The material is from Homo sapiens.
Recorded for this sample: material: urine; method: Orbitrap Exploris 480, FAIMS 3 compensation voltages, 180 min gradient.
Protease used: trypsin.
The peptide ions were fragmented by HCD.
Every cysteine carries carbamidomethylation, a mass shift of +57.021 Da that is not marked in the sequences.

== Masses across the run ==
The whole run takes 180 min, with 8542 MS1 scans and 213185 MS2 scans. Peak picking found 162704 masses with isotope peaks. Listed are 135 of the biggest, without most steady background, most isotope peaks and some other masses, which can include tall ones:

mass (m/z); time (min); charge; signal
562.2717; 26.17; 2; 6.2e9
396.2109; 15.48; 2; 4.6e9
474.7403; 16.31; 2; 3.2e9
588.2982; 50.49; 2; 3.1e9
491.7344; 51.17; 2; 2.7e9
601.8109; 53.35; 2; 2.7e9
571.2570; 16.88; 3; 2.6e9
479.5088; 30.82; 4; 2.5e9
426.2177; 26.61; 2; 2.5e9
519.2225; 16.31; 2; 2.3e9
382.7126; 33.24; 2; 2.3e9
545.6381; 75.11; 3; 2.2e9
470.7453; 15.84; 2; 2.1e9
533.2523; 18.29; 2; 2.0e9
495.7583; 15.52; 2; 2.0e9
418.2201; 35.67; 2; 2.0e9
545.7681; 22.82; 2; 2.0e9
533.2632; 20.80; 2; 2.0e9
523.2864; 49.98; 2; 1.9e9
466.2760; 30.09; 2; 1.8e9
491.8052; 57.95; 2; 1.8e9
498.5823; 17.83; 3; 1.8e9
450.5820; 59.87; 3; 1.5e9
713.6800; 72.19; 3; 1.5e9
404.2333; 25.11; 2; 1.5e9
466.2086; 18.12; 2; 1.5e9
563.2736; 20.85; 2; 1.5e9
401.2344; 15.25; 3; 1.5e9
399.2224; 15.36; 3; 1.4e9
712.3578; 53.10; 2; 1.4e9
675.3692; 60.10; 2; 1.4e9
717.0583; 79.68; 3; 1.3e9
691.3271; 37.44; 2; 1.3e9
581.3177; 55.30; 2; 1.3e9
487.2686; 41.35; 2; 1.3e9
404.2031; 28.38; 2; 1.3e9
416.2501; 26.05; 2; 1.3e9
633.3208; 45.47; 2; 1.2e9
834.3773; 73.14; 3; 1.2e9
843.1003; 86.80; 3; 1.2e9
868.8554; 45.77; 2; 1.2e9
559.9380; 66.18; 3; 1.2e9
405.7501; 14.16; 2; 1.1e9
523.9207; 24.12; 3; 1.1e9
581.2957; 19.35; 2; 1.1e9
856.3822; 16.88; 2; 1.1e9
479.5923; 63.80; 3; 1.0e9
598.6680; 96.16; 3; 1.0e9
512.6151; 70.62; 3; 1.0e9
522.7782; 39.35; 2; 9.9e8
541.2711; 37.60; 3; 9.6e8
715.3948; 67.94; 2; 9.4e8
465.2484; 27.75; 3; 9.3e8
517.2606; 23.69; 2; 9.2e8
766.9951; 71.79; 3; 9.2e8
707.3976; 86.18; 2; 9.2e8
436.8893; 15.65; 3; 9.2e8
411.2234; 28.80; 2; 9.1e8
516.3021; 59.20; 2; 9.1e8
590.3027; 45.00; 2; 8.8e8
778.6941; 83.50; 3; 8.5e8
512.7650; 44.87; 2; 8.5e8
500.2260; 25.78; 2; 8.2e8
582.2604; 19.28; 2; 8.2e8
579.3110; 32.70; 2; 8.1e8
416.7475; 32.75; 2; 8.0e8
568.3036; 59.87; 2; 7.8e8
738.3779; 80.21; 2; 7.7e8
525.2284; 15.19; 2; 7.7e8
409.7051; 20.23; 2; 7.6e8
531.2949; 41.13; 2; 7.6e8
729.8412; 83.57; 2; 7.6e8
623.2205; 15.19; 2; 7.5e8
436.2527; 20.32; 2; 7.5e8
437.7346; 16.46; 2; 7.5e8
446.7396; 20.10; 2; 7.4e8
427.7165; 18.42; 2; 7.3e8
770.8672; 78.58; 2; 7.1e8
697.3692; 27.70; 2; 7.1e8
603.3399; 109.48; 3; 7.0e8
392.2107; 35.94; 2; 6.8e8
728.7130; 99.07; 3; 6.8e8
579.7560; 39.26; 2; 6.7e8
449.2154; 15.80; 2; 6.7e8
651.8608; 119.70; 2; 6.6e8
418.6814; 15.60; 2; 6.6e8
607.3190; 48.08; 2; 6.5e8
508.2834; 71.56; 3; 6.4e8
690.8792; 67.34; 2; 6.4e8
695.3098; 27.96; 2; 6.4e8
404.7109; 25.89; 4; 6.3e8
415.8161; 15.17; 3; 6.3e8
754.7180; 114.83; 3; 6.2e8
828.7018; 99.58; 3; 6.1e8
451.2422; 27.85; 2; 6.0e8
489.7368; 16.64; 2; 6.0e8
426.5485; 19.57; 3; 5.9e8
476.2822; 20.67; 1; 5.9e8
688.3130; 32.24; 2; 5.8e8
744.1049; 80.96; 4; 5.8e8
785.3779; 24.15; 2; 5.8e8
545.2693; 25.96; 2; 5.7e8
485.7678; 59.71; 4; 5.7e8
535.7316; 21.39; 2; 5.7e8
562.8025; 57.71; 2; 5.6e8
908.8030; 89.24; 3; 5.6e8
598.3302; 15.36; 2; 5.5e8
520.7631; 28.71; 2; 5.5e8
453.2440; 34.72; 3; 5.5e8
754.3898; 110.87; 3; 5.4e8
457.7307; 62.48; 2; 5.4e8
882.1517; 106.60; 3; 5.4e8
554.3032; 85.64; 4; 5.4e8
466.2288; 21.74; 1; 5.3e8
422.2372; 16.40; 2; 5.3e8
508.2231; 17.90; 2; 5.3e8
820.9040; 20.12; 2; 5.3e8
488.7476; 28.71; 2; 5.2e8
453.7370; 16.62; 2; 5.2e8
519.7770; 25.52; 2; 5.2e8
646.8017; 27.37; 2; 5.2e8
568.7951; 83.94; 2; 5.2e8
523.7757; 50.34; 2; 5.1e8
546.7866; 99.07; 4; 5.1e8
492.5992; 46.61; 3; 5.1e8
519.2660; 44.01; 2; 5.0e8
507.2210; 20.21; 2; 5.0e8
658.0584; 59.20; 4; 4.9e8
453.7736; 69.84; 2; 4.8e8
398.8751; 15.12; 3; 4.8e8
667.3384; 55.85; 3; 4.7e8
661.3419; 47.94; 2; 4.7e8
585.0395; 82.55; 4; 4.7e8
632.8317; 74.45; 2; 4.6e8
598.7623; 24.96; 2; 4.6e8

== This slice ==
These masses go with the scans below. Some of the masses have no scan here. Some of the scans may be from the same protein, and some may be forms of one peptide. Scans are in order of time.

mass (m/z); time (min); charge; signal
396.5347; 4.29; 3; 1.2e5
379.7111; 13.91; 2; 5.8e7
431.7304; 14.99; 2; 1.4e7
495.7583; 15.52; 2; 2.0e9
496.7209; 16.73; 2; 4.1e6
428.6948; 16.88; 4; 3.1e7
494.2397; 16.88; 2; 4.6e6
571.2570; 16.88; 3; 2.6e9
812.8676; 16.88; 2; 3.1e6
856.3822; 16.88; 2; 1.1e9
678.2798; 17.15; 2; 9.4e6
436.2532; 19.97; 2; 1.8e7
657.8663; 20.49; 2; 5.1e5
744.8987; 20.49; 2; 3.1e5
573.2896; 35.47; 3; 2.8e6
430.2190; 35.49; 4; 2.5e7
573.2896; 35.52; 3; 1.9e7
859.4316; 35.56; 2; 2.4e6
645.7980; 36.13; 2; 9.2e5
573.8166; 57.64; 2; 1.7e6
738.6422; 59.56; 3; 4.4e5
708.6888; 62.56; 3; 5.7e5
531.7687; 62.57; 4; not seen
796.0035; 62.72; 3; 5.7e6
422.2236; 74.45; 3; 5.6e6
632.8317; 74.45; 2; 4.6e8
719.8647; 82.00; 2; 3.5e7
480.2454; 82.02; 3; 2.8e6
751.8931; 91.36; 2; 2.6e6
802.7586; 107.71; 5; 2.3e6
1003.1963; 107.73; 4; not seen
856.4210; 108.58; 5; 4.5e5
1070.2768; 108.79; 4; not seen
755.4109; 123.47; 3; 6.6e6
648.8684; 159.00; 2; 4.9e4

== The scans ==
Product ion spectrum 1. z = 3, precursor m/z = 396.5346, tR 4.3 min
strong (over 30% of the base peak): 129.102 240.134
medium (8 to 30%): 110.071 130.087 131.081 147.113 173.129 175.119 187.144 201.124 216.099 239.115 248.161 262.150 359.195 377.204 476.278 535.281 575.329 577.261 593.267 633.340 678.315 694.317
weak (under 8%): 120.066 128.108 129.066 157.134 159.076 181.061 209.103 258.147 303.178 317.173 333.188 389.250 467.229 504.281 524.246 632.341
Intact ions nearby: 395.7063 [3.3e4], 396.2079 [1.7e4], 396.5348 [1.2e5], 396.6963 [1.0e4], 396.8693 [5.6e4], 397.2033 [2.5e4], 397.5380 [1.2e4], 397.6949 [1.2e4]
Match: VTHEGSTVEKT
Match confidence: 0.99
From: Immunoglobulin lambda constant 2 (IGLC2, P0DOY2) (or a close relative)
Ions assigned:
- immonium H, 110.071
- y2+, 248.161
- y3-H2O+, 359.195
- y3+, 377.204
- a2+, 173.129
- b6-H2O+, 593.267
- b2+, 201.124
- b7-H2O+, 694.317
- b4+, 467.229
- b5+, 524.246
- y1+, 120.066

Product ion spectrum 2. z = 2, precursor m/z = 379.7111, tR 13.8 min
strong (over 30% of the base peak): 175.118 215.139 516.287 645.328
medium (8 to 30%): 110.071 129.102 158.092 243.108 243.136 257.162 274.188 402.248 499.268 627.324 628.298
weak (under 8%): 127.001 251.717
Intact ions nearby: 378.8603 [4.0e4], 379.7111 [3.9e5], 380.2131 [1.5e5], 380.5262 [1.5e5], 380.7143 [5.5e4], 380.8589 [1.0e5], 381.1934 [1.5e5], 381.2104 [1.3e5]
Match: LENGAVR
Match confidence: 0.99
From: Beta-2-glycoprotein 1 (APOH, P02749)
Ions assigned:
- y5+, 516.287
- a2+, 215.139
- y6+, 645.328
- y1+, 175.118
- y5-NH3+, 499.268
- y4+, 402.248
- b2+, 243.136
- internal NGA, 243.108
- y6-NH3+, 628.298
- y2+, 274.188
- y6-H2O+, 627.324
- y2-NH3+, 257.162
- y1-NH3+, 158.092

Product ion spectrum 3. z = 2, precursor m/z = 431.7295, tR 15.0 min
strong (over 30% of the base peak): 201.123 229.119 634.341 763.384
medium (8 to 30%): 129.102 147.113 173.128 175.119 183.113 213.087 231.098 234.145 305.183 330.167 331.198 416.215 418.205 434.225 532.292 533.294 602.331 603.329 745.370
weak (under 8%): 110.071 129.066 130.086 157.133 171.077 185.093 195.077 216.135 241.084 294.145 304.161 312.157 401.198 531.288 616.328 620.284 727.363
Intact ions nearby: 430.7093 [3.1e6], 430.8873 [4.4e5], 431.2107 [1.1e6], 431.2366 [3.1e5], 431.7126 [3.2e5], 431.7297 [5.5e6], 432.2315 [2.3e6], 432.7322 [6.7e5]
Match: VETTTPSK
Match confidence: 0.99
From: Immunoglobulin lambda constant 2 (IGLC2, P0DOY2) (or a close relative)
Ions assigned:
- a2+, 201.123
- y6+, 634.341
- b2+, 229.119
- y7+, 763.384
- y2+, 234.145
- y3+, 331.198
- y1-H2O+, 129.102
- y7-H2O+, 745.370
- y1+, 147.113
- y5+, 533.294
- b3+, 330.167
- internal ET-H2O, 213.087
- internal ET, 231.098
- y1-NH3+, 130.086
- y2-H2O+, 216.135
- b3-H2O+, 312.157
- y6-H2O+, 616.328
- internal PS, 185.093

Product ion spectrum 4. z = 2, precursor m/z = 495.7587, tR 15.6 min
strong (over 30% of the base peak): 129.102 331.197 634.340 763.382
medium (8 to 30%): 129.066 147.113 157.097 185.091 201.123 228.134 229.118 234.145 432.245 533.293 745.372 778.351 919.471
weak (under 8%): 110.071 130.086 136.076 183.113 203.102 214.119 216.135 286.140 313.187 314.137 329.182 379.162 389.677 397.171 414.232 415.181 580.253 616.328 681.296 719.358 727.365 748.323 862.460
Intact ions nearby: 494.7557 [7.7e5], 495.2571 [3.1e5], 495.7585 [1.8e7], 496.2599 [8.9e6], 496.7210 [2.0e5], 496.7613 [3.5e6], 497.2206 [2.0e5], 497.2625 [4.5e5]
Compared with scan 3, the neutral mass is about 128.06 Da heavier. Recurring here: scan 3's y1+, y2+, y3+, y5+, y6+ and y7+.
Match: AGVETTTPSK
Match confidence: 0.99
From: Immunoglobulin lambda constant 2 (IGLC2, P0DOY2) (or a close relative)
Ions assigned:
- y3+, 331.197
- y7+, 763.382
- y1-H2O+, 129.102
- y6+, 634.340
- y7-H2O+, 745.372
- y4+, 432.245
- b3+, 228.134
- internal VE-CO, 201.123
- y1+, 147.113
- y5+, 533.293
- internal VE, 229.118
- y2+, 234.145
- internal GV, 157.097
- b2+, 129.066
- internal PS, 185.091
- y9+, 919.471
- y3-H2O+, 313.187
- internal GVE, 286.140
- y1-NH3+, 130.086
- internal TT, 203.102
- y2-H2O+, 216.135
- y4-H2O+, 414.232
- y6-H2O+, 616.328

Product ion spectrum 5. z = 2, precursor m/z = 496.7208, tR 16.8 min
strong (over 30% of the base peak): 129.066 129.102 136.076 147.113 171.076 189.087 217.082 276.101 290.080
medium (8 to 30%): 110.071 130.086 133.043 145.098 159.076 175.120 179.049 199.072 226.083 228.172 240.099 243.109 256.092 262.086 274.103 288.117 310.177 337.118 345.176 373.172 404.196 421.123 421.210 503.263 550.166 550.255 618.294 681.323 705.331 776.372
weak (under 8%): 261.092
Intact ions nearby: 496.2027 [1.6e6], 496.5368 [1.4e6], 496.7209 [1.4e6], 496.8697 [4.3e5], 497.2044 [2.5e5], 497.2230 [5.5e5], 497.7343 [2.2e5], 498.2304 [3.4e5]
Match: TDASDVKPC
Match confidence: 0.99
From: Beta-2-glycoprotein 1 (APOH, P02749)
Ions assigned:
- y2+, 276.101
- b2+, 217.082
- a2+, 189.087
- internal DAS, 274.103
- y3+, 404.196
- b2-H2O+, 199.072
- b3+, 288.117
- immonium C(cam), 133.043
- y4+, 503.263
- y1+, 179.049
- y7+, 776.372
- y6+, 705.331
- y5+, 618.294
- internal ASDV, 373.172
- internal DAS-H2O, 256.092

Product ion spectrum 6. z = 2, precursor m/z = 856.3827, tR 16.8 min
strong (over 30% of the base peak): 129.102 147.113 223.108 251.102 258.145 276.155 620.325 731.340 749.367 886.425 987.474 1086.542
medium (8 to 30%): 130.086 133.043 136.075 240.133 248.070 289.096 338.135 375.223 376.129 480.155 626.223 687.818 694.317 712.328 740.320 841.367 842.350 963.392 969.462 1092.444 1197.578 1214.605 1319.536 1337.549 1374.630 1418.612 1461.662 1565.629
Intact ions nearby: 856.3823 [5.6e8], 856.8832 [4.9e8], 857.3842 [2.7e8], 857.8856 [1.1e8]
Match: SYSCQVTHEGSTVEK
Match confidence: 0.99
From: Immunoglobulin lambda constant 2 (IGLC2, P0DOY2) (or a close relative)
Ions assigned:
- a2+, 223.108
- y9+, 987.474
- y8+, 886.425
- b2+, 251.102
- y1+, 147.113
- y2-H2O+, 258.145
- y2+, 276.155
- y13++, 731.340
- y10+, 1086.542
- y6+, 620.325
- y1-H2O+, 129.102
- y7+, 749.367
- y1-NH3+, 130.086
- internal SCQ, 376.129
- y13+, 1461.662
- internal SC, 248.070
- b9+, 1092.444
- b12-H2O+, 1319.536
- b3+, 338.135
- internal CQ, 289.096
- y11+, 1214.605
- y12++, 687.818
- y12+, 1374.630
- y11-NH3+, 1197.578
- immonium C(cam), 133.043
- immonium Y, 136.075
- y3+, 375.223
- b8+, 963.392
- b5+, 626.223
- y9-H2O+, 969.462
- b4-H2O+, 480.155
- b13-H2O+, 1418.612
- b12+, 1337.549

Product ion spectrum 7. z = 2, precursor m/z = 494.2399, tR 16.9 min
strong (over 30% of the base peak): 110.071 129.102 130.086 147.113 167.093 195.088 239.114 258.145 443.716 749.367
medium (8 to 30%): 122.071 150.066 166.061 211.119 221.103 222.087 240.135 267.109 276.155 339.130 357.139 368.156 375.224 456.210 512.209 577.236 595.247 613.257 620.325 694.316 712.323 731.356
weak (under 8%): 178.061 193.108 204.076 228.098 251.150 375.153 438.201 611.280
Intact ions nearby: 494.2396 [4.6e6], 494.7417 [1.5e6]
Against scan 6, this peptide measures about 724.29 Da lighter. The two peak together, so the shorter may have broken off the longer in the ion source. Recurring here: scan 6's y1+, y2+, y3+, y6+ and y7+. Shifted by that mass: that scan's b8+ to 239.114 (b2+ here), b9+ to 368.156 (b3+ here), b12+ to 613.257 (b6+ here).
Match: THEGSTVEK
Match confidence: 0.99
From: Immunoglobulin lambda constant 2 (IGLC2, P0DOY2) (or a close relative)
Ions assigned:
- b2+, 239.114
- y1+, 147.113
- immonium H, 110.071
- y7+, 749.367
- y1-H2O+, 129.102
- y1-NH3+, 130.086
- y2-H2O+, 258.145
- y8++, 443.716
- y2+, 276.155
- y6+, 620.325
- b6-H2O+, 595.247
- b3+, 368.156
- a2+, 211.119
- y7-H2O+, 731.356
- b6+, 613.257
- internal HE, 267.109
- b2-H2O+, 221.103
- b7-H2O+, 694.316
- b5+, 512.209
- y3+, 375.224
- b7+, 712.323
- internal EGST, 375.153

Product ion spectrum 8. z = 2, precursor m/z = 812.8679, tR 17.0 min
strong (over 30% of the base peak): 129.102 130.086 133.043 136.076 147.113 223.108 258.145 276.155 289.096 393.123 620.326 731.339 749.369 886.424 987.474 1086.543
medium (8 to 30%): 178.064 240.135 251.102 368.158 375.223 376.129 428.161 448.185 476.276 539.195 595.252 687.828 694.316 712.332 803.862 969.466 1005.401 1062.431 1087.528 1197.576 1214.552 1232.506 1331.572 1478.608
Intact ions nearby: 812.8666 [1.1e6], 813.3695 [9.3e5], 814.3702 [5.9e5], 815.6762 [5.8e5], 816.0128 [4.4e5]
Compared with scan 6, the neutral mass is about 87.03 Da lighter. The two peak together, so the shorter may have broken off the longer in the ion source. The peaks in common include that scan's y3+, y6+, y7+, y8+, y9+, y10+, y12++ and y13++. Shifted by that mass: that scan's b3+ to 251.102 (b2+ here), b5+ to 539.195 (b4+ here), b9+ to 1005.401 (b8+ here).
Match: YSCQVTHEGSTVEK
Match confidence: 0.99
From: Immunoglobulin lambda constant 2 (IGLC2, P0DOY2) (or a close relative)
Ions assigned:
- y9+, 987.474
- y2-H2O+, 258.145
- immonium Y, 136.076
- y8+, 886.424
- immonium C(cam), 133.043
- y1+, 147.113
- y1-H2O+, 129.102
- y2+, 276.155
- internal CQ, 289.096
- y13++, 731.339
- a2+, 223.108
- y7+, 749.369
- y10+, 1086.543
- y6+, 620.326
- y1-NH3+, 130.086
- b3-H2O+, 393.123
- b11-H2O+, 1232.506
- b8+, 1005.401
- y12++, 687.828
- b2+, 251.102
- y11-NH3+, 1197.576
- b4+, 539.195
- y9-H2O+, 969.466
- b13+, 1478.608
- b9+, 1062.431
- y3+, 375.223
- internal SCQ, 376.129
- p-H2O++, 803.862
- b12-H2O+, 1331.572
- y4+, 476.276
- internal THE, 368.158

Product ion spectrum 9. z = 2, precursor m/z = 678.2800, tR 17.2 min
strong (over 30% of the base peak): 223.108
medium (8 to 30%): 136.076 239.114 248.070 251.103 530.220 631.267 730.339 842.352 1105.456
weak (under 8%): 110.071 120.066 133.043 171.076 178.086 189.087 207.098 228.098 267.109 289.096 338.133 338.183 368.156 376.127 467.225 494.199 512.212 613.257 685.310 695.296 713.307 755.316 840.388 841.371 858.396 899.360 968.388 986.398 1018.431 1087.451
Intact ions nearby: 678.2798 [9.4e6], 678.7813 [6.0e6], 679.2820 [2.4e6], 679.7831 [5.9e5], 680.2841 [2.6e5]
Compared with scan 6, the neutral mass is about 356.21 Da lighter. Recurring here: that scan's b2+ and b3+. Shifted by that mass: that scan's y8+ to 530.220 (y5+ here), y9+ to 631.267 (y6+ here), y10+ to 730.339 (y7+ here), y11+ to 858.396 (y8+ here), y12+ to 1018.431 (y9+ here).
Match: SYSCQVTHEGST
Match confidence: 0.99
From: Immunoglobulin lambda constant 2 (IGLC2, P0DOY2) (or a close relative)
Ions assigned:
- a2+, 223.108
- b2+, 251.103
- y6+, 631.267
- immonium Y, 136.076
- y5+, 530.220
- y10+, 1105.456
- internal SC, 248.070
- internal TH, 239.114
- y7+, 730.339
- y8-NH3+, 841.371
- y1+, 120.066
- internal HE, 267.109
- immonium H, 110.071
- immonium C(cam), 133.043
- y5-H2O+, 512.212
- y8+, 858.396
- y9+, 1018.431
- internal THE, 368.156
- y10-H2O+, 1087.451
- internal SCQ, 376.127
- internal VTHE, 467.225
- internal CQ, 289.096
- b3+, 338.133
- y8-H2O+, 840.388
- y2-H2O+, 189.087
- y2+, 207.098
- internal VTH, 338.183
- y6-H2O+, 613.257

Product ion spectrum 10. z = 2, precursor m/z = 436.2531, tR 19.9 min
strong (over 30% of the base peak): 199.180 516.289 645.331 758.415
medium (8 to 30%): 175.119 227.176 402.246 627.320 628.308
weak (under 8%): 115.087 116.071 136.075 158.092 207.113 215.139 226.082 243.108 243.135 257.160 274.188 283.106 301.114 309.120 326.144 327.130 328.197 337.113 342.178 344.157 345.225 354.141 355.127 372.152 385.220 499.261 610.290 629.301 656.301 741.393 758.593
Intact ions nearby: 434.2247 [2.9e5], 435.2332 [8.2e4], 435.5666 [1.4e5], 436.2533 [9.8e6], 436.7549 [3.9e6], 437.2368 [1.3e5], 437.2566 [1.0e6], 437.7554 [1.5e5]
Against scan 2, the neutral mass is about 113.08 Da heavier. Recurring here: that scan's y1+, y2+, y4+, y5+ and y6+.
Match: ILENGAVR
Match confidence: 0.99
From: Beta-2-glycoprotein 1 (APOH, P02749)
Ions assigned:
- y6+, 645.331
- a2+, 199.180
- y7+, 758.415
- y5+, 516.289
- y1+, 175.119
- b2+, 227.176
- y6-H2O+, 627.320
- y6-NH3+, 628.308
- y4+, 402.246
- y2-NH3+, 257.160
- internal LE-CO, 215.139
- y5-NH3+, 499.261
- y2+, 274.188
- internal LE, 243.135
- y1-NH3+, 158.092
- internal NGA, 243.108
- y7-NH3+, 741.393
- internal ENGA, 372.152
- internal ENG-H2O, 283.106
- internal ENG, 301.114
- y4-NH3+, 385.220
- y3+, 345.225
- y3-NH3+, 328.197
- internal NGAV, 342.178

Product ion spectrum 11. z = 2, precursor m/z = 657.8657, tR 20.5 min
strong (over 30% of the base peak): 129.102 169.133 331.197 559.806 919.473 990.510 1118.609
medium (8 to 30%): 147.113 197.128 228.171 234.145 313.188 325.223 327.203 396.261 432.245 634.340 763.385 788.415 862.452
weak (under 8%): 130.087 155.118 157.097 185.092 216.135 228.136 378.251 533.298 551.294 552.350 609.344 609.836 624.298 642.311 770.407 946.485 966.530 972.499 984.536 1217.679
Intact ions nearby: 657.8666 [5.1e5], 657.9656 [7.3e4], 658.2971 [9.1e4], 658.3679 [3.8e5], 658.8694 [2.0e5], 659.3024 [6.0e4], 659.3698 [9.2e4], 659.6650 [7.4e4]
Relative to scan 4, this peptide measures about 324.21 Da heavier. Shared peaks include that scan's y1+, y2+, y3+, y4+, y5+, y6+, y7+ and y9+. Moved by the same mass: scan 4's b3+ to 552.350 (b6+ here).
Match: PVKAGVETTTPSK
Match confidence: 0.99
From: Immunoglobulin lambda constant 2 (IGLC2, P0DOY2) (or a close relative)
Ions assigned:
- y1-H2O+, 129.102
- a2+, 169.133
- y3+, 331.197
- y10+, 990.510
- y11++, 559.806
- y9+, 919.473
- y11+, 1118.609
- b2+, 197.128
- y7+, 763.385
- y1+, 147.113
- y4+, 432.245
- b4+, 396.261
- b3+, 325.223
- y2+, 234.145
- y6+, 634.340
- internal VK, 228.171
- y3-H2O+, 313.188
- y8+, 862.452
- b10+, 984.536
- b4-H2O+, 378.251
- y11-NH3++, 551.294
- y12+, 1217.679
- y10-H2O+, 972.499
- internal PS, 185.092
- b6+, 552.350
- y5+, 533.298
- internal GV, 157.097
- b10-H2O+, 966.530
- y1-NH3+, 130.087
- internal AGV, 228.136
- y12++, 609.344
- y2-H2O+, 216.135

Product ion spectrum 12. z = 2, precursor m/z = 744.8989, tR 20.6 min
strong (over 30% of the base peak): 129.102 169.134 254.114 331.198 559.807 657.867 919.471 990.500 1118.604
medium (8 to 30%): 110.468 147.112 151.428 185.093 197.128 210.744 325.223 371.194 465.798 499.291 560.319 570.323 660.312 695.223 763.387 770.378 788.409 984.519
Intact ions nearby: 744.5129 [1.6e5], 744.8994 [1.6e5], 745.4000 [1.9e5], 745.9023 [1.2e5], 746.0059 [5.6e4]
Compared with scan 11, this peptide measures about 174.07 Da heavier. The two peak together, so the shorter may have broken off the longer in the ion source. The peaks in common include that scan's y1+, y3+, y7+, y9+, y10+, y11+ and y11++. Shifted by that mass: that scan's b2+ to 371.194 (b4+ here), b3+ to 499.291 (b5+ here), b4+ to 570.323 (b6+ here).
Match: SSPVKAGVETTTPSK
Match confidence: 0.99
From: Immunoglobulin lambda constant 2 (IGLC2, P0DOY2) (or a close relative)
Ions assigned:
- y3+, 331.198
- y10+, 990.500
- y1-H2O+, 129.102
- y13++, 657.867
- y9+, 919.471
- y11+, 1118.604
- y11++, 559.807
- internal PV-CO, 169.134
- b3-H2O+, 254.114
- internal PVK, 325.223
- internal PV, 197.128
- b4+, 371.194
- b6+, 570.323
- y1+, 147.112
- internal SP, 185.093
- y7+, 763.387
- b5+, 499.291

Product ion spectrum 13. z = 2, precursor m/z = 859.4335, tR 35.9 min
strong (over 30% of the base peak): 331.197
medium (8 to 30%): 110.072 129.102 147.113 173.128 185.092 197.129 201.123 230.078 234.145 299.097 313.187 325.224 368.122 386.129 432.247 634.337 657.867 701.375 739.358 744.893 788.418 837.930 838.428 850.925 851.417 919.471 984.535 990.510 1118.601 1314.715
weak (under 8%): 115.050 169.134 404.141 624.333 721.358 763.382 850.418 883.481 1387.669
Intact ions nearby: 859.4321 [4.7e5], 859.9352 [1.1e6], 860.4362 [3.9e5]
Relative to scan 12, this peptide measures about 229.07 Da heavier. The peaks in common include that scan's y1+, y3+, y7+, y9+, y10+, y11+ and y13++.
Match: (carb)-ADSSPVKAGVETTTPSK
Match confidence: 0.85
Runners-up: other (confidence 0.15)
From: Immunoglobulin lambda constant 2 (IGLC2, P0DOY2) (or a close relative)
Ions assigned:
- y3+, 331.197
- b4-H2O+, 386.129
- y10+, 990.510
- y11+, 1118.601
- y1+, 147.113
- y1-H2O+, 129.102
- y13++, 657.867
- y2+, 234.145
- b3-H2O+, 299.097
- b2+, 230.078
- y9+, 919.471
- internal PVK, 325.224
- y13+, 1314.715
- y4+, 432.247
- p-NH3++, 850.925
- internal SP, 185.092
- y3-H2O+, 313.187
- y15++, 744.893
- y14++, 701.375
- internal PV, 197.129
- y6+, 634.337
- internal PV-CO, 169.134
- b4+, 404.141
- y7+, 763.382
- p-H2O++, 850.418
- b1+, 115.050
- b14+, 1387.669

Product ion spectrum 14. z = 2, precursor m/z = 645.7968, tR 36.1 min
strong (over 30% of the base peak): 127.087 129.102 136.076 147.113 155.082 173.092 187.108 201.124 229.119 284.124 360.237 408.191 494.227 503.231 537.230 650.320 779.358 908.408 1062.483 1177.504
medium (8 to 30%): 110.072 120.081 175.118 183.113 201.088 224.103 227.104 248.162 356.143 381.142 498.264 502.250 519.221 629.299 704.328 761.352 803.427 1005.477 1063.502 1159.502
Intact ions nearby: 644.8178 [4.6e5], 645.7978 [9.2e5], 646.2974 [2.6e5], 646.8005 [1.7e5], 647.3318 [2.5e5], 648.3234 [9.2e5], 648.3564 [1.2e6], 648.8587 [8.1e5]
Match: LDGPEEIECTK
Match confidence: 0.99
From: Beta-2-glycoprotein 1 (APOH, P02749)
Ions assigned:
- y8++, 503.231
- y6+, 779.358
- y5+, 650.320
- y4+, 537.230
- y1-H2O+, 129.102
- y3+, 408.191
- y7+, 908.408
- y9+, 1062.483
- y10+, 1177.504
- internal GP, 155.082
- internal GP-CO, 127.087
- a2+, 201.124
- y1+, 147.113
- internal GPE, 284.124
- b2+, 229.119
- b5-H2O+, 494.227
- y6-H2O+, 761.352
- internal PE, 227.104
- internal PEE, 356.143
- y2+, 248.162
- y4-H2O+, 519.221
- y10-H2O+, 1159.502

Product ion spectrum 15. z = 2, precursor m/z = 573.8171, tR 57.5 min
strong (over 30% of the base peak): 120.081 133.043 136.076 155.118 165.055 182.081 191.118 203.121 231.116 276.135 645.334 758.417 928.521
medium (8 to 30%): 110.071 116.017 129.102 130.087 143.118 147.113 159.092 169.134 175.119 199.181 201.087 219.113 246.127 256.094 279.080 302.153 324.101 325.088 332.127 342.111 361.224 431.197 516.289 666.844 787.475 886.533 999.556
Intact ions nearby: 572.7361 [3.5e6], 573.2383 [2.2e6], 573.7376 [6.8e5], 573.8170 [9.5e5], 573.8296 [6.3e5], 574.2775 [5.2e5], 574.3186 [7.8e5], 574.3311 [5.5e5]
Against scan 10, this peptide measures about 275.13 Da heavier. Shared peaks include that scan's y1+, y5+, y6+ and y7+.
Match: FAGILENGAVR
Match confidence: 0.99
From: Beta-2-glycoprotein 1 (APOH, P02749)
Ions assigned:
- immonium F, 120.081
- y7+, 758.417
- y9+, 928.521
- y6+, 645.334
- a2+, 191.118
- b3+, 276.135
- y1+, 175.119
- b2+, 219.113
- y5+, 516.289
- y10+, 999.556

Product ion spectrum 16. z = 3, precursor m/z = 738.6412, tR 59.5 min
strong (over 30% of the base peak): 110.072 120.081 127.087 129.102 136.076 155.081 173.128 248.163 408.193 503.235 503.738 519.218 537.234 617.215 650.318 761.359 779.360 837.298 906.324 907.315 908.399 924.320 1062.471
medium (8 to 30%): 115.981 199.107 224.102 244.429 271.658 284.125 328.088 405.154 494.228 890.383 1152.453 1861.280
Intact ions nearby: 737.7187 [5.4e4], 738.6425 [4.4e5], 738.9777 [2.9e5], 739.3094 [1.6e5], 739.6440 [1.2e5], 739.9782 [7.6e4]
Compared with scan 14, this peptide measures about 923.32 Da heavier. Recurring here: that scan's y2+, y3+, y4+, y5+, y6+, y7+, y8++ and y9+. Shifted by that mass: scan 14's b2+ to 1152.453 (b10+ here).
Match: FGCHDGYSLDGPEEIECTK
Match confidence: 0.99
From: Beta-2-glycoprotein 1 (APOH, P02749)
Ions assigned:
- immonium F, 120.081
- y6+, 779.360
- y4+, 537.234
- y5+, 650.318
- y3+, 408.193
- b8+, 924.320
- y7+, 908.399
- b8-H2O+, 906.324
- immonium H, 110.072
- b9++, 519.218
- b7+, 837.298
- internal GP-CO, 127.087
- y2+, 248.163
- y8++, 503.235
- b5+, 617.215
- internal GP, 155.081
- y1-H2O+, 129.102
- y9+, 1062.471
- immonium Y, 136.076
- y6-H2O+, 761.359
- b10+, 1152.453
- y8-H2O++, 494.228
- y7-H2O+, 890.383
- internal GPE, 284.125

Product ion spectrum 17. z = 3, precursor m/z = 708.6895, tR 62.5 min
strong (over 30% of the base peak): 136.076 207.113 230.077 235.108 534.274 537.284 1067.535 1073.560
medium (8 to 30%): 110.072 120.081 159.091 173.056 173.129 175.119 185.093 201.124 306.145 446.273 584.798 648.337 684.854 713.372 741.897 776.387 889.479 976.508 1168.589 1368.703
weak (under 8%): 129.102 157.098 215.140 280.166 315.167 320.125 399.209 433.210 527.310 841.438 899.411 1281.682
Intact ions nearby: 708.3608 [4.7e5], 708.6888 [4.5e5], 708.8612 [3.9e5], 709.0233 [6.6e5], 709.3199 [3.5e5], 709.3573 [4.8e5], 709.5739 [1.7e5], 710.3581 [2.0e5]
Match: YAASSYLSLTPEQWKSHR
Match confidence: 0.99
From: Immunoglobulin lambda constant 2 (IGLC2, P0DOY2) (or a close relative)
Ions assigned:
- immonium Y, 136.076
- y8+, 1067.535
- a2+, 207.113
- b2+, 235.108
- y8++, 534.274
- y9+, 1168.589
- y1+, 175.119
- y11+, 1368.703
- immonium W, 159.091
- y9++, 584.798
- immonium H, 110.072
- y11++, 684.854
- internal LS, 201.124
- b3+, 306.145
- internal LS-CO, 173.129
- y5+, 713.372
- y3+, 399.209
- y6+, 841.438
- y4+, 527.310
- y10+, 1281.682
- internal LT, 215.140

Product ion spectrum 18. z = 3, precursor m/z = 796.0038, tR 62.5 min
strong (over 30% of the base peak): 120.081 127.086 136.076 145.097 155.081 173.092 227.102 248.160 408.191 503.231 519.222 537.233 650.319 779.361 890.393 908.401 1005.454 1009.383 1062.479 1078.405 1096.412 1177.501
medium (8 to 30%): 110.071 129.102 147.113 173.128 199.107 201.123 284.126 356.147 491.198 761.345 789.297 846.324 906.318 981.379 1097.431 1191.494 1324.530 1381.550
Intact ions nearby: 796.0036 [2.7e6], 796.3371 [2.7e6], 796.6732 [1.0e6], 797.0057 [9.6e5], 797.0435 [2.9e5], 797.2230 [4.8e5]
Compared with scan 16, the neutral mass is about 172.09 Da heavier. The peaks in common include that scan's y2+, y3+, y4+, y5+, y6+, y7+, y8++ and y9+. Shifted by that mass: scan 16's b5+ to 789.297 (b7+ here), b7+ to 1009.383 (b9+ here), b8+ to 1096.412 (b10+ here), b10+ to 1324.530 (b12+ here).
Match: ATFGCHDGYSLDGPEEIECTK
Match confidence: 0.99
From: Beta-2-glycoprotein 1 (APOH, P02749)
Ions assigned:
- y4+, 537.233
- immonium F, 120.081
- y6+, 779.361
- y5+, 650.319
- y3+, 408.191
- y9+, 1062.479
- y8+, 1005.454
- y7+, 908.401
- y8++, 503.231
- b10-H2O+, 1078.405
- b9+, 1009.383
- a2+, 145.097
- y10+, 1177.501
- b10+, 1096.412
- b2-H2O+, 155.081
- b2+, 173.092
- immonium Y, 136.076
- y2+, 248.160
- internal PE, 227.102
- y4-H2O+, 519.222
- y7-H2O+, 890.393
- internal PEE, 356.147
- internal SL-CO, 173.128
- y1+, 147.113
- b13+, 1381.550
- b8+, 846.324
- b12+, 1324.530
- b7+, 789.297
- internal PE-CO, 199.107
- internal SL, 201.123
- internal GPE, 284.126
- immonium H, 110.071
- y1-H2O+, 129.102
- b11-H2O+, 1191.494
- y6-H2O+, 761.345

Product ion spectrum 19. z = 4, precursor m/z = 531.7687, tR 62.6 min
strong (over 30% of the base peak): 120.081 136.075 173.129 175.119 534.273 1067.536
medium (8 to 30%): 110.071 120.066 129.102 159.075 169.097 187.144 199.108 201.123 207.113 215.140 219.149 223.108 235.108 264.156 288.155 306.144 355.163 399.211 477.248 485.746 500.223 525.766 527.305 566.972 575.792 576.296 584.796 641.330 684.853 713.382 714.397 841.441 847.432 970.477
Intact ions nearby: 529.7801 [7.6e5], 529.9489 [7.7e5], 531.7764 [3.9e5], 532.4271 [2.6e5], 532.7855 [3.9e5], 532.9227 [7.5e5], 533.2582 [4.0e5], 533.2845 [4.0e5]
Same neutral mass as scan 17, at another charge and at about the same time. The peaks in common include scan 17's y3+, y4+, y5+, y6+, y8+, y8++, y9++ and y11++.
Match: YAASSYLSLTPEQWKSHR
Match confidence: 0.99
From: Immunoglobulin lambda constant 2 (IGLC2, P0DOY2) (or a close relative)
Ions assigned:
- immonium Y, 136.075
- y8++, 534.273
- internal LS-CO, 173.129
- y8+, 1067.536
- y1+, 175.119
- y5+, 713.382
- internal LS, 201.123
- y6+, 841.441
- internal LT-CO, 187.144
- y3+, 399.211
- a2+, 207.113
- y4+, 527.305
- y9++, 584.796
- b2+, 235.108
- y9-H2O++ isotope, 576.296
- internal PEQ, 355.163
- y11++, 684.853
- y7++, 485.746
- y7+, 970.477
- internal TP, 199.108
- y9-H2O++, 575.792
- y4++, 264.156
- internal LT, 215.140
- internal AS, 159.075
- immonium H, 110.071
- b3+, 306.144

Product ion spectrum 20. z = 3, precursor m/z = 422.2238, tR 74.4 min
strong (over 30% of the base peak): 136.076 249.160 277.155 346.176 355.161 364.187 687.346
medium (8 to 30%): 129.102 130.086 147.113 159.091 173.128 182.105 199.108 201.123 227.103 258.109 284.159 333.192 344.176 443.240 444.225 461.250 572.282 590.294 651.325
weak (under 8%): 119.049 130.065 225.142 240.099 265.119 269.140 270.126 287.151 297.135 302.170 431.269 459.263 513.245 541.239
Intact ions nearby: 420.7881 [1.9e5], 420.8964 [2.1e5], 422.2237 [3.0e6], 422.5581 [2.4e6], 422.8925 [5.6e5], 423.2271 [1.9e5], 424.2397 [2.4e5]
Match: YLSLTPEQWK
Match confidence: 0.99
From: Immunoglobulin lambda constant 2 (IGLC2, P0DOY2) (or a close relative)
Ions assigned:
- immonium Y, 136.076
- b3-H2O+, 346.176
- a2+, 249.160
- b2+, 277.155
- y5+, 687.346
- internal PEQ, 355.161
- b3+, 364.187
- y5++, 344.176
- y2+, 333.192
- internal LS-CO, 173.128
- y4+, 590.294
- immonium W, 159.091
- y1+, 147.113
- y3-NH3+, 444.225
- y4-H2O+, 572.282
- internal PE, 227.103
- internal LS, 201.123
- y1-H2O+, 129.102
- internal TP, 199.108
- y3-H2O+, 443.240
- y1-NH3+, 130.086
- internal EQ, 258.109
- y3+, 461.250
- internal SLT-H2O, 284.159
- internal SLT, 302.170
- b4-H2O+, 459.263
- internal EQ-H2O, 240.099
- internal PEQW, 541.239

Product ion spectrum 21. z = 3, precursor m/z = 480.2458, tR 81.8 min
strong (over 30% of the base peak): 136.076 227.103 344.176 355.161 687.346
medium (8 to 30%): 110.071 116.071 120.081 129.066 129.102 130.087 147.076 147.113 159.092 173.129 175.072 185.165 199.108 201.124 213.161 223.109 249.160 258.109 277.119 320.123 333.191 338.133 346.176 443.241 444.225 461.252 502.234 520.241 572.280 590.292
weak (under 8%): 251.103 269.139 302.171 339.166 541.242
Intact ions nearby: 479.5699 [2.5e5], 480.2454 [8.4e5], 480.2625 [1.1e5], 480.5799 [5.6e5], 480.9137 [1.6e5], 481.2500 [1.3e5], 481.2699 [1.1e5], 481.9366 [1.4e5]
Against scan 20, this peptide measures about 174.07 Da heavier. Recurring here: that scan's y1+, y2+, y3+, y4+, y5+ and y5++.
Match: SSYLSLTPEQWK
Match confidence: 0.99
From: Immunoglobulin lambda constant 2 (IGLC2, P0DOY2) (or a close relative)
Ions assigned:
- immonium Y, 136.076
- y5+, 687.346
- internal PEQ, 355.161
- y5++, 344.176
- internal PE, 227.103
- b3-H2O+, 320.123
- a2+, 147.076
- y1+, 147.113
- b3+, 338.133
- y1-H2O+, 129.102
- y2+, 333.191
- y4+, 590.292
- y3-NH3+, 444.225
- b5-H2O+, 520.241
- immonium W, 159.092
- internal LS, 201.124
- y3-H2O+, 443.241
- internal TP, 199.108
- y4-H2O+, 572.280
- y3+, 461.252
- internal SY-CO, 223.109
- y1-NH3+, 130.087
- internal LS-CO, 173.129
- b2+, 175.072
- internal EQ, 258.109
- internal PEQW, 541.242
- internal SLT, 302.171
- internal SY, 251.103

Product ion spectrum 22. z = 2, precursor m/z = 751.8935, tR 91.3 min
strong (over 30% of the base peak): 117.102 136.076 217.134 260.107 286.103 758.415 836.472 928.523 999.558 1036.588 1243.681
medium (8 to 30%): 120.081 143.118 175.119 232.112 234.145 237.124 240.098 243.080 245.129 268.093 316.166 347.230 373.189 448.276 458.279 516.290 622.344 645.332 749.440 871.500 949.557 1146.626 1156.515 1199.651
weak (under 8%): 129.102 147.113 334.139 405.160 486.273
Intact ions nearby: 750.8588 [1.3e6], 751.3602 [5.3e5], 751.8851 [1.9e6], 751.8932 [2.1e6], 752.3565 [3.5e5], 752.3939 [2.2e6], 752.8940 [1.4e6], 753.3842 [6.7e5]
Compared with scan 15, the neutral mass is about 356.15 Da heavier. The peaks in common include scan 15's y1+, y5+, y6+, y7+, y9+ and y10+.
Match: VCPFAGILENGAVR
Match confidence: 0.99
From: Beta-2-glycoprotein 1 (APOH, P02749)
Ions assigned:
- y12+, 1243.681
- y10+, 999.558
- y9+, 928.523
- y7+, 758.415
- internal PF-CO, 217.134
- b2+, 260.107
- y11+, 1146.626
- internal PF, 245.129
- immonium F, 120.081
- y6+, 645.332
- internal PFA, 316.166
- y5+, 516.290
- y1+, 175.119
- a2+, 232.112
- y12++, 622.344
- internal PFAG, 373.189
- y8+, 871.500
- internal CPF, 405.160
- internal PFAGI, 486.273
Probable second peptide in the scan: DSTYSLSSTLTLSK (2+, m/z 751.88): y1+ 147.113, y2+ 234.145, y3+ 347.230, y4+ 448.276, y7+ 749.440, y8+ 836.472, y9+ 949.557, y10+ 1036.588, y11+ 1199.651

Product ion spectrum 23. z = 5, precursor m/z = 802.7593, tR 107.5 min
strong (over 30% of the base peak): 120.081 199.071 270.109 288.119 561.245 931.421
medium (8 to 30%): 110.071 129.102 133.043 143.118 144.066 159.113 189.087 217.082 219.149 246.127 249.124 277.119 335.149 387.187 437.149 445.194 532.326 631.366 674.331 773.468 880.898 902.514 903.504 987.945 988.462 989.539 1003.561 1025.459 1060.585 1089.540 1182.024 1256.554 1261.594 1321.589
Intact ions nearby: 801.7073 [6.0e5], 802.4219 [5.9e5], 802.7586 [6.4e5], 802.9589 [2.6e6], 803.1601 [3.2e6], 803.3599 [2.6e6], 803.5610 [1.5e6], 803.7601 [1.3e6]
Match: DTAVFECLPQHAMFGN(deam)DTITCTTHGN(deam)WTKLPECR
Match confidence: 0.75
Runners-up: other (confidence 0.25)
From: Beta-2-glycoprotein 1 (APOH, P02749), if the peptide is right
Ions assigned:
- b3-H2O+, 270.109
- immonium F, 120.081
- y4+, 561.245
- b2-H2O+, 199.071
- y15++, 931.421
- b3+, 288.119
- immonium H, 110.071
- internal FE-CO, 249.124
- b2+, 217.082
- y5+, 674.331
- internal FEC, 437.149
- a2+, 189.087
- y26+++, 1025.459
- internal FE, 277.119
- y14++, 880.898
- y2+, 335.149
- y10+, 1261.594
- b4+, 387.187
- immonium C(cam), 133.043
- internal N(deam)DTI, 445.194
- y20++, 1182.024
- y8+, 1089.540

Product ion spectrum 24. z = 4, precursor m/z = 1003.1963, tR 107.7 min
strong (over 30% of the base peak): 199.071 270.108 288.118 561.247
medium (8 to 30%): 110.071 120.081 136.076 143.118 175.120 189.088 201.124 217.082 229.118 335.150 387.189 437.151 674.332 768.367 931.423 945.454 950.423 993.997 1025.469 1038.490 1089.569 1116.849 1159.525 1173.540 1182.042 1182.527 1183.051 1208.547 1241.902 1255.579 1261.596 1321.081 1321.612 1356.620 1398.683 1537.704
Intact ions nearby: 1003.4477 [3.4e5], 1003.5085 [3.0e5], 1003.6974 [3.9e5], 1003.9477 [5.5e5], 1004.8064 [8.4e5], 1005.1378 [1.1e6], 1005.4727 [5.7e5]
Match: DTAVFECLPQHAMFGN(deam)DTITCTTHGN(deam)WTKLPECR
Match confidence: 0.95
From: Beta-2-glycoprotein 1 (APOH, P02749)
Ions assigned:
- b3-H2O+, 270.108
- b2-H2O+, 199.071
- y4+, 561.247
- b3+, 288.118
- immonium F, 120.081
- b4+, 387.189
- immonium H, 110.071
- y26++, 1537.704
- y8+, 1089.569
- y26+++, 1025.469
- y2+, 335.150
- y10+, 1261.596
- internal FEC, 437.151
- y30+++, 1208.547
- a2+, 189.088
- y1+, 175.120
- y5+, 674.332
- y23++, 1356.620
- y15++, 931.423
- y24+++, 950.423
- y20++, 1182.042
- y29+++, 1159.525
- b2+, 217.082
- y11+, 1398.683
- y17++, 1038.490
- y21++, 1255.579
- y22++, 1321.081

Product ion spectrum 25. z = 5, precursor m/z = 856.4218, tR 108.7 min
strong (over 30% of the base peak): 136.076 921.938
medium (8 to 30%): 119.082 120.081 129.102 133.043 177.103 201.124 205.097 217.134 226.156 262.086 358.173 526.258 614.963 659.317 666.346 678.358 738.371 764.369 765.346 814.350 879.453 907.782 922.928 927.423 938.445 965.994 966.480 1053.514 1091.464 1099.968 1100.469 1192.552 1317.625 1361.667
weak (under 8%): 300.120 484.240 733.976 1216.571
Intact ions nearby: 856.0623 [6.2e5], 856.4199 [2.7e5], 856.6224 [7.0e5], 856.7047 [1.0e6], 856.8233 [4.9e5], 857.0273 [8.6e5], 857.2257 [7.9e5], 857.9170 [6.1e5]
Match: TCPKPDDLPFSTVVPLKTFYEPGEEITYSCKPGYVSR
Match confidence: 0.90
From: Beta-2-glycoprotein 1 (APOH, P02749)
Ions assigned:
- immonium Y, 136.076
- y16++, 921.938
- b8+, 927.423
- y6+, 678.358
- b18+++, 666.346
- immonium F, 120.081
- b2+, 262.086
- internal TV, 201.124
- y8+, 966.480
- y9+, 1053.514
- immonium C(cam), 133.043
- y23+++, 907.782
- y11+, 1317.625
- internal PK, 226.156
- y11++, 659.317
- y16+++, 614.963
- b7+, 814.350
- y10+, 1216.571

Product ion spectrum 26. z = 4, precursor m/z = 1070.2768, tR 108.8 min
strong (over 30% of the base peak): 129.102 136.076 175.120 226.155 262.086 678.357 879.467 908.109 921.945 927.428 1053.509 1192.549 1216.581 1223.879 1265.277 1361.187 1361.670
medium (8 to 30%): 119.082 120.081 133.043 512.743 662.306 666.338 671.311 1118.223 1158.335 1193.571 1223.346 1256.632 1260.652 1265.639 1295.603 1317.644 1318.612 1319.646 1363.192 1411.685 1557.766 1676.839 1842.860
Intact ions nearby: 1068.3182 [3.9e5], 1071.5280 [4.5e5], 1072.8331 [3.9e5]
Same neutral mass as scan 25, in a different charge state and at about the same time. Shared peaks include that scan's b2+, b8+, y6+, y9+, y10+, y11+ and y16++.
Match: TCPKPDDLPFSTVVPLKTFYEPGEEITYSCKPGYVSR
Match confidence: 0.90
From: Beta-2-glycoprotein 1 (APOH, P02749)
Ions assigned:
- internal PK, 226.155
- y6+, 678.357
- y23++, 1361.187
- y9+, 1053.509
- immonium Y, 136.076
- y16++, 921.945
- b2+, 262.086
- y1+, 175.120
- b8+, 927.428
- y10+, 1216.581
- y16+, 1842.860
- immonium F, 120.081
- b12-H2O++, 671.311
- y11+, 1317.644
- b14+, 1557.766
- immonium C(cam), 133.043
- b9++, 512.743

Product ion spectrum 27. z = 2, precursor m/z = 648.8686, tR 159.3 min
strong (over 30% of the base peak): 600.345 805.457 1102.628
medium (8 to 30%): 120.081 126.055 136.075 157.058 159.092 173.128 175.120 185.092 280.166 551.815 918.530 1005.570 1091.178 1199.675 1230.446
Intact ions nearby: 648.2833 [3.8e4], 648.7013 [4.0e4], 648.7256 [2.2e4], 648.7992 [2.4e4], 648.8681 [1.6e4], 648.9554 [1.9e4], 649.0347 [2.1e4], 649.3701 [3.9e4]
Match: PPPSIPTFATLR
Match confidence: 0.99
From: Beta-2-glycoprotein 1 (APOH, P02749)
Ions assigned:
- y7+, 805.457
- y10+, 1102.628
- y11++, 600.345
- immonium F, 120.081
- internal PS, 185.092
- y8+, 918.530
- y1+, 175.120
- y9+, 1005.570
- y10++, 551.815
- y11+, 1199.675

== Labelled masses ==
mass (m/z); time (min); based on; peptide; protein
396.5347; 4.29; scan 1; VTHEGSTVEKT; IGLC2 (or a close relative)
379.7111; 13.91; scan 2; LENGAVR; APOH
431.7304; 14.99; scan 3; VETTTPSK; IGLC2 (or a close relative)
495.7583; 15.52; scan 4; AGVETTTPSK; IGLC2 (or a close relative)
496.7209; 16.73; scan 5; TDASDVKPC; APOH
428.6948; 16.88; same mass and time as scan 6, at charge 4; SYSCQVTHEGSTVEK; IGLC2 (or a close relative)
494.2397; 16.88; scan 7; THEGSTVEK; IGLC2 (or a close relative)
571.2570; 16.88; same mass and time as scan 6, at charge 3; SYSCQVTHEGSTVEK; IGLC2 (or a close relative)
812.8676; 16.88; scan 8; YSCQVTHEGSTVEK; IGLC2 (or a close relative)
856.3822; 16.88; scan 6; SYSCQVTHEGSTVEK; IGLC2 (or a close relative)
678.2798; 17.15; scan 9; SYSCQVTHEGST; IGLC2 (or a close relative)
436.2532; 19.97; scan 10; ILENGAVR; APOH
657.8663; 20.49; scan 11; PVKAGVETTTPSK; IGLC2 (or a close relative)
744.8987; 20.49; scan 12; SSPVKAGVETTTPSK; IGLC2 (or a close relative)
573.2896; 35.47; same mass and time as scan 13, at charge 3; (carb)-ADSSPVKAGVETTTPSK; IGLC2 (or a close relative)
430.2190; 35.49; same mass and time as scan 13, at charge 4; (carb)-ADSSPVKAGVETTTPSK; IGLC2 (or a close relative)
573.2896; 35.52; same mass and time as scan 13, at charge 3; (carb)-ADSSPVKAGVETTTPSK; IGLC2 (or a close relative)
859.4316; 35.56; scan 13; (carb)-ADSSPVKAGVETTTPSK; IGLC2 (or a close relative)
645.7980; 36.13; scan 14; LDGPEEIECTK; APOH
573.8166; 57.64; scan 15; FAGILENGAVR; APOH
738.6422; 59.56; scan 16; FGCHDGYSLDGPEEIECTK; APOH
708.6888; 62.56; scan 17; YAASSYLSLTPEQWKSHR; IGLC2 (or a close relative)
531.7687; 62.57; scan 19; YAASSYLSLTPEQWKSHR; IGLC2 (or a close relative)
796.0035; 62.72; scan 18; ATFGCHDGYSLDGPEEIECTK; APOH
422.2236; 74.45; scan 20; YLSLTPEQWK; IGLC2 (or a close relative)
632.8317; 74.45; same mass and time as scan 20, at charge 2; YLSLTPEQWK; IGLC2 (or a close relative)
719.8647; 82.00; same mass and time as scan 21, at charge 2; SSYLSLTPEQWK; IGLC2 (or a close relative)
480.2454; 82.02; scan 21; SSYLSLTPEQWK; IGLC2 (or a close relative)
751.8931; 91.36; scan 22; VCPFAGILENGAVR; APOH
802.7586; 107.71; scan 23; DTAVFECLPQHAMFGN(deam)DTITCTTHGN(deam)WTKLPECR (uncertain); APOH, if the peptide is right
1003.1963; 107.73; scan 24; DTAVFECLPQHAMFGN(deam)DTITCTTHGN(deam)WTKLPECR; APOH
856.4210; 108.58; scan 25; TCPKPDDLPFSTVVPLKTFYEPGEEITYSCKPGYVSR; APOH
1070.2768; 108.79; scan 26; TCPKPDDLPFSTVVPLKTFYEPGEEITYSCKPGYVSR; APOH
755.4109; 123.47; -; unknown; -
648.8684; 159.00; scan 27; PPPSIPTFATLR; APOH

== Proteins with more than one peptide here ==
- Scans 1, 3, 4, 6, 7, 8, 9, 11, 12, 13, 17, 19, 20 and 21: 13 peptides of Immunoglobulin lambda constant 2 (IGLC2, P0DOY2). These scans cover residues 44-60 and 66-99 of its 106 residues. Each could also come from a close relative.
- Scans 2, 5, 10, 14, 15, 16, 18, 22, 24, 25, 26 and 27: 11 peptides of Beta-2-glycoprotein 1 (APOH, P02749). These scans cover residues 22-58, 83-96, 143-154, 168-201, 230-250 and 337-345 of its 345 residues. Scan 23 may belong here too.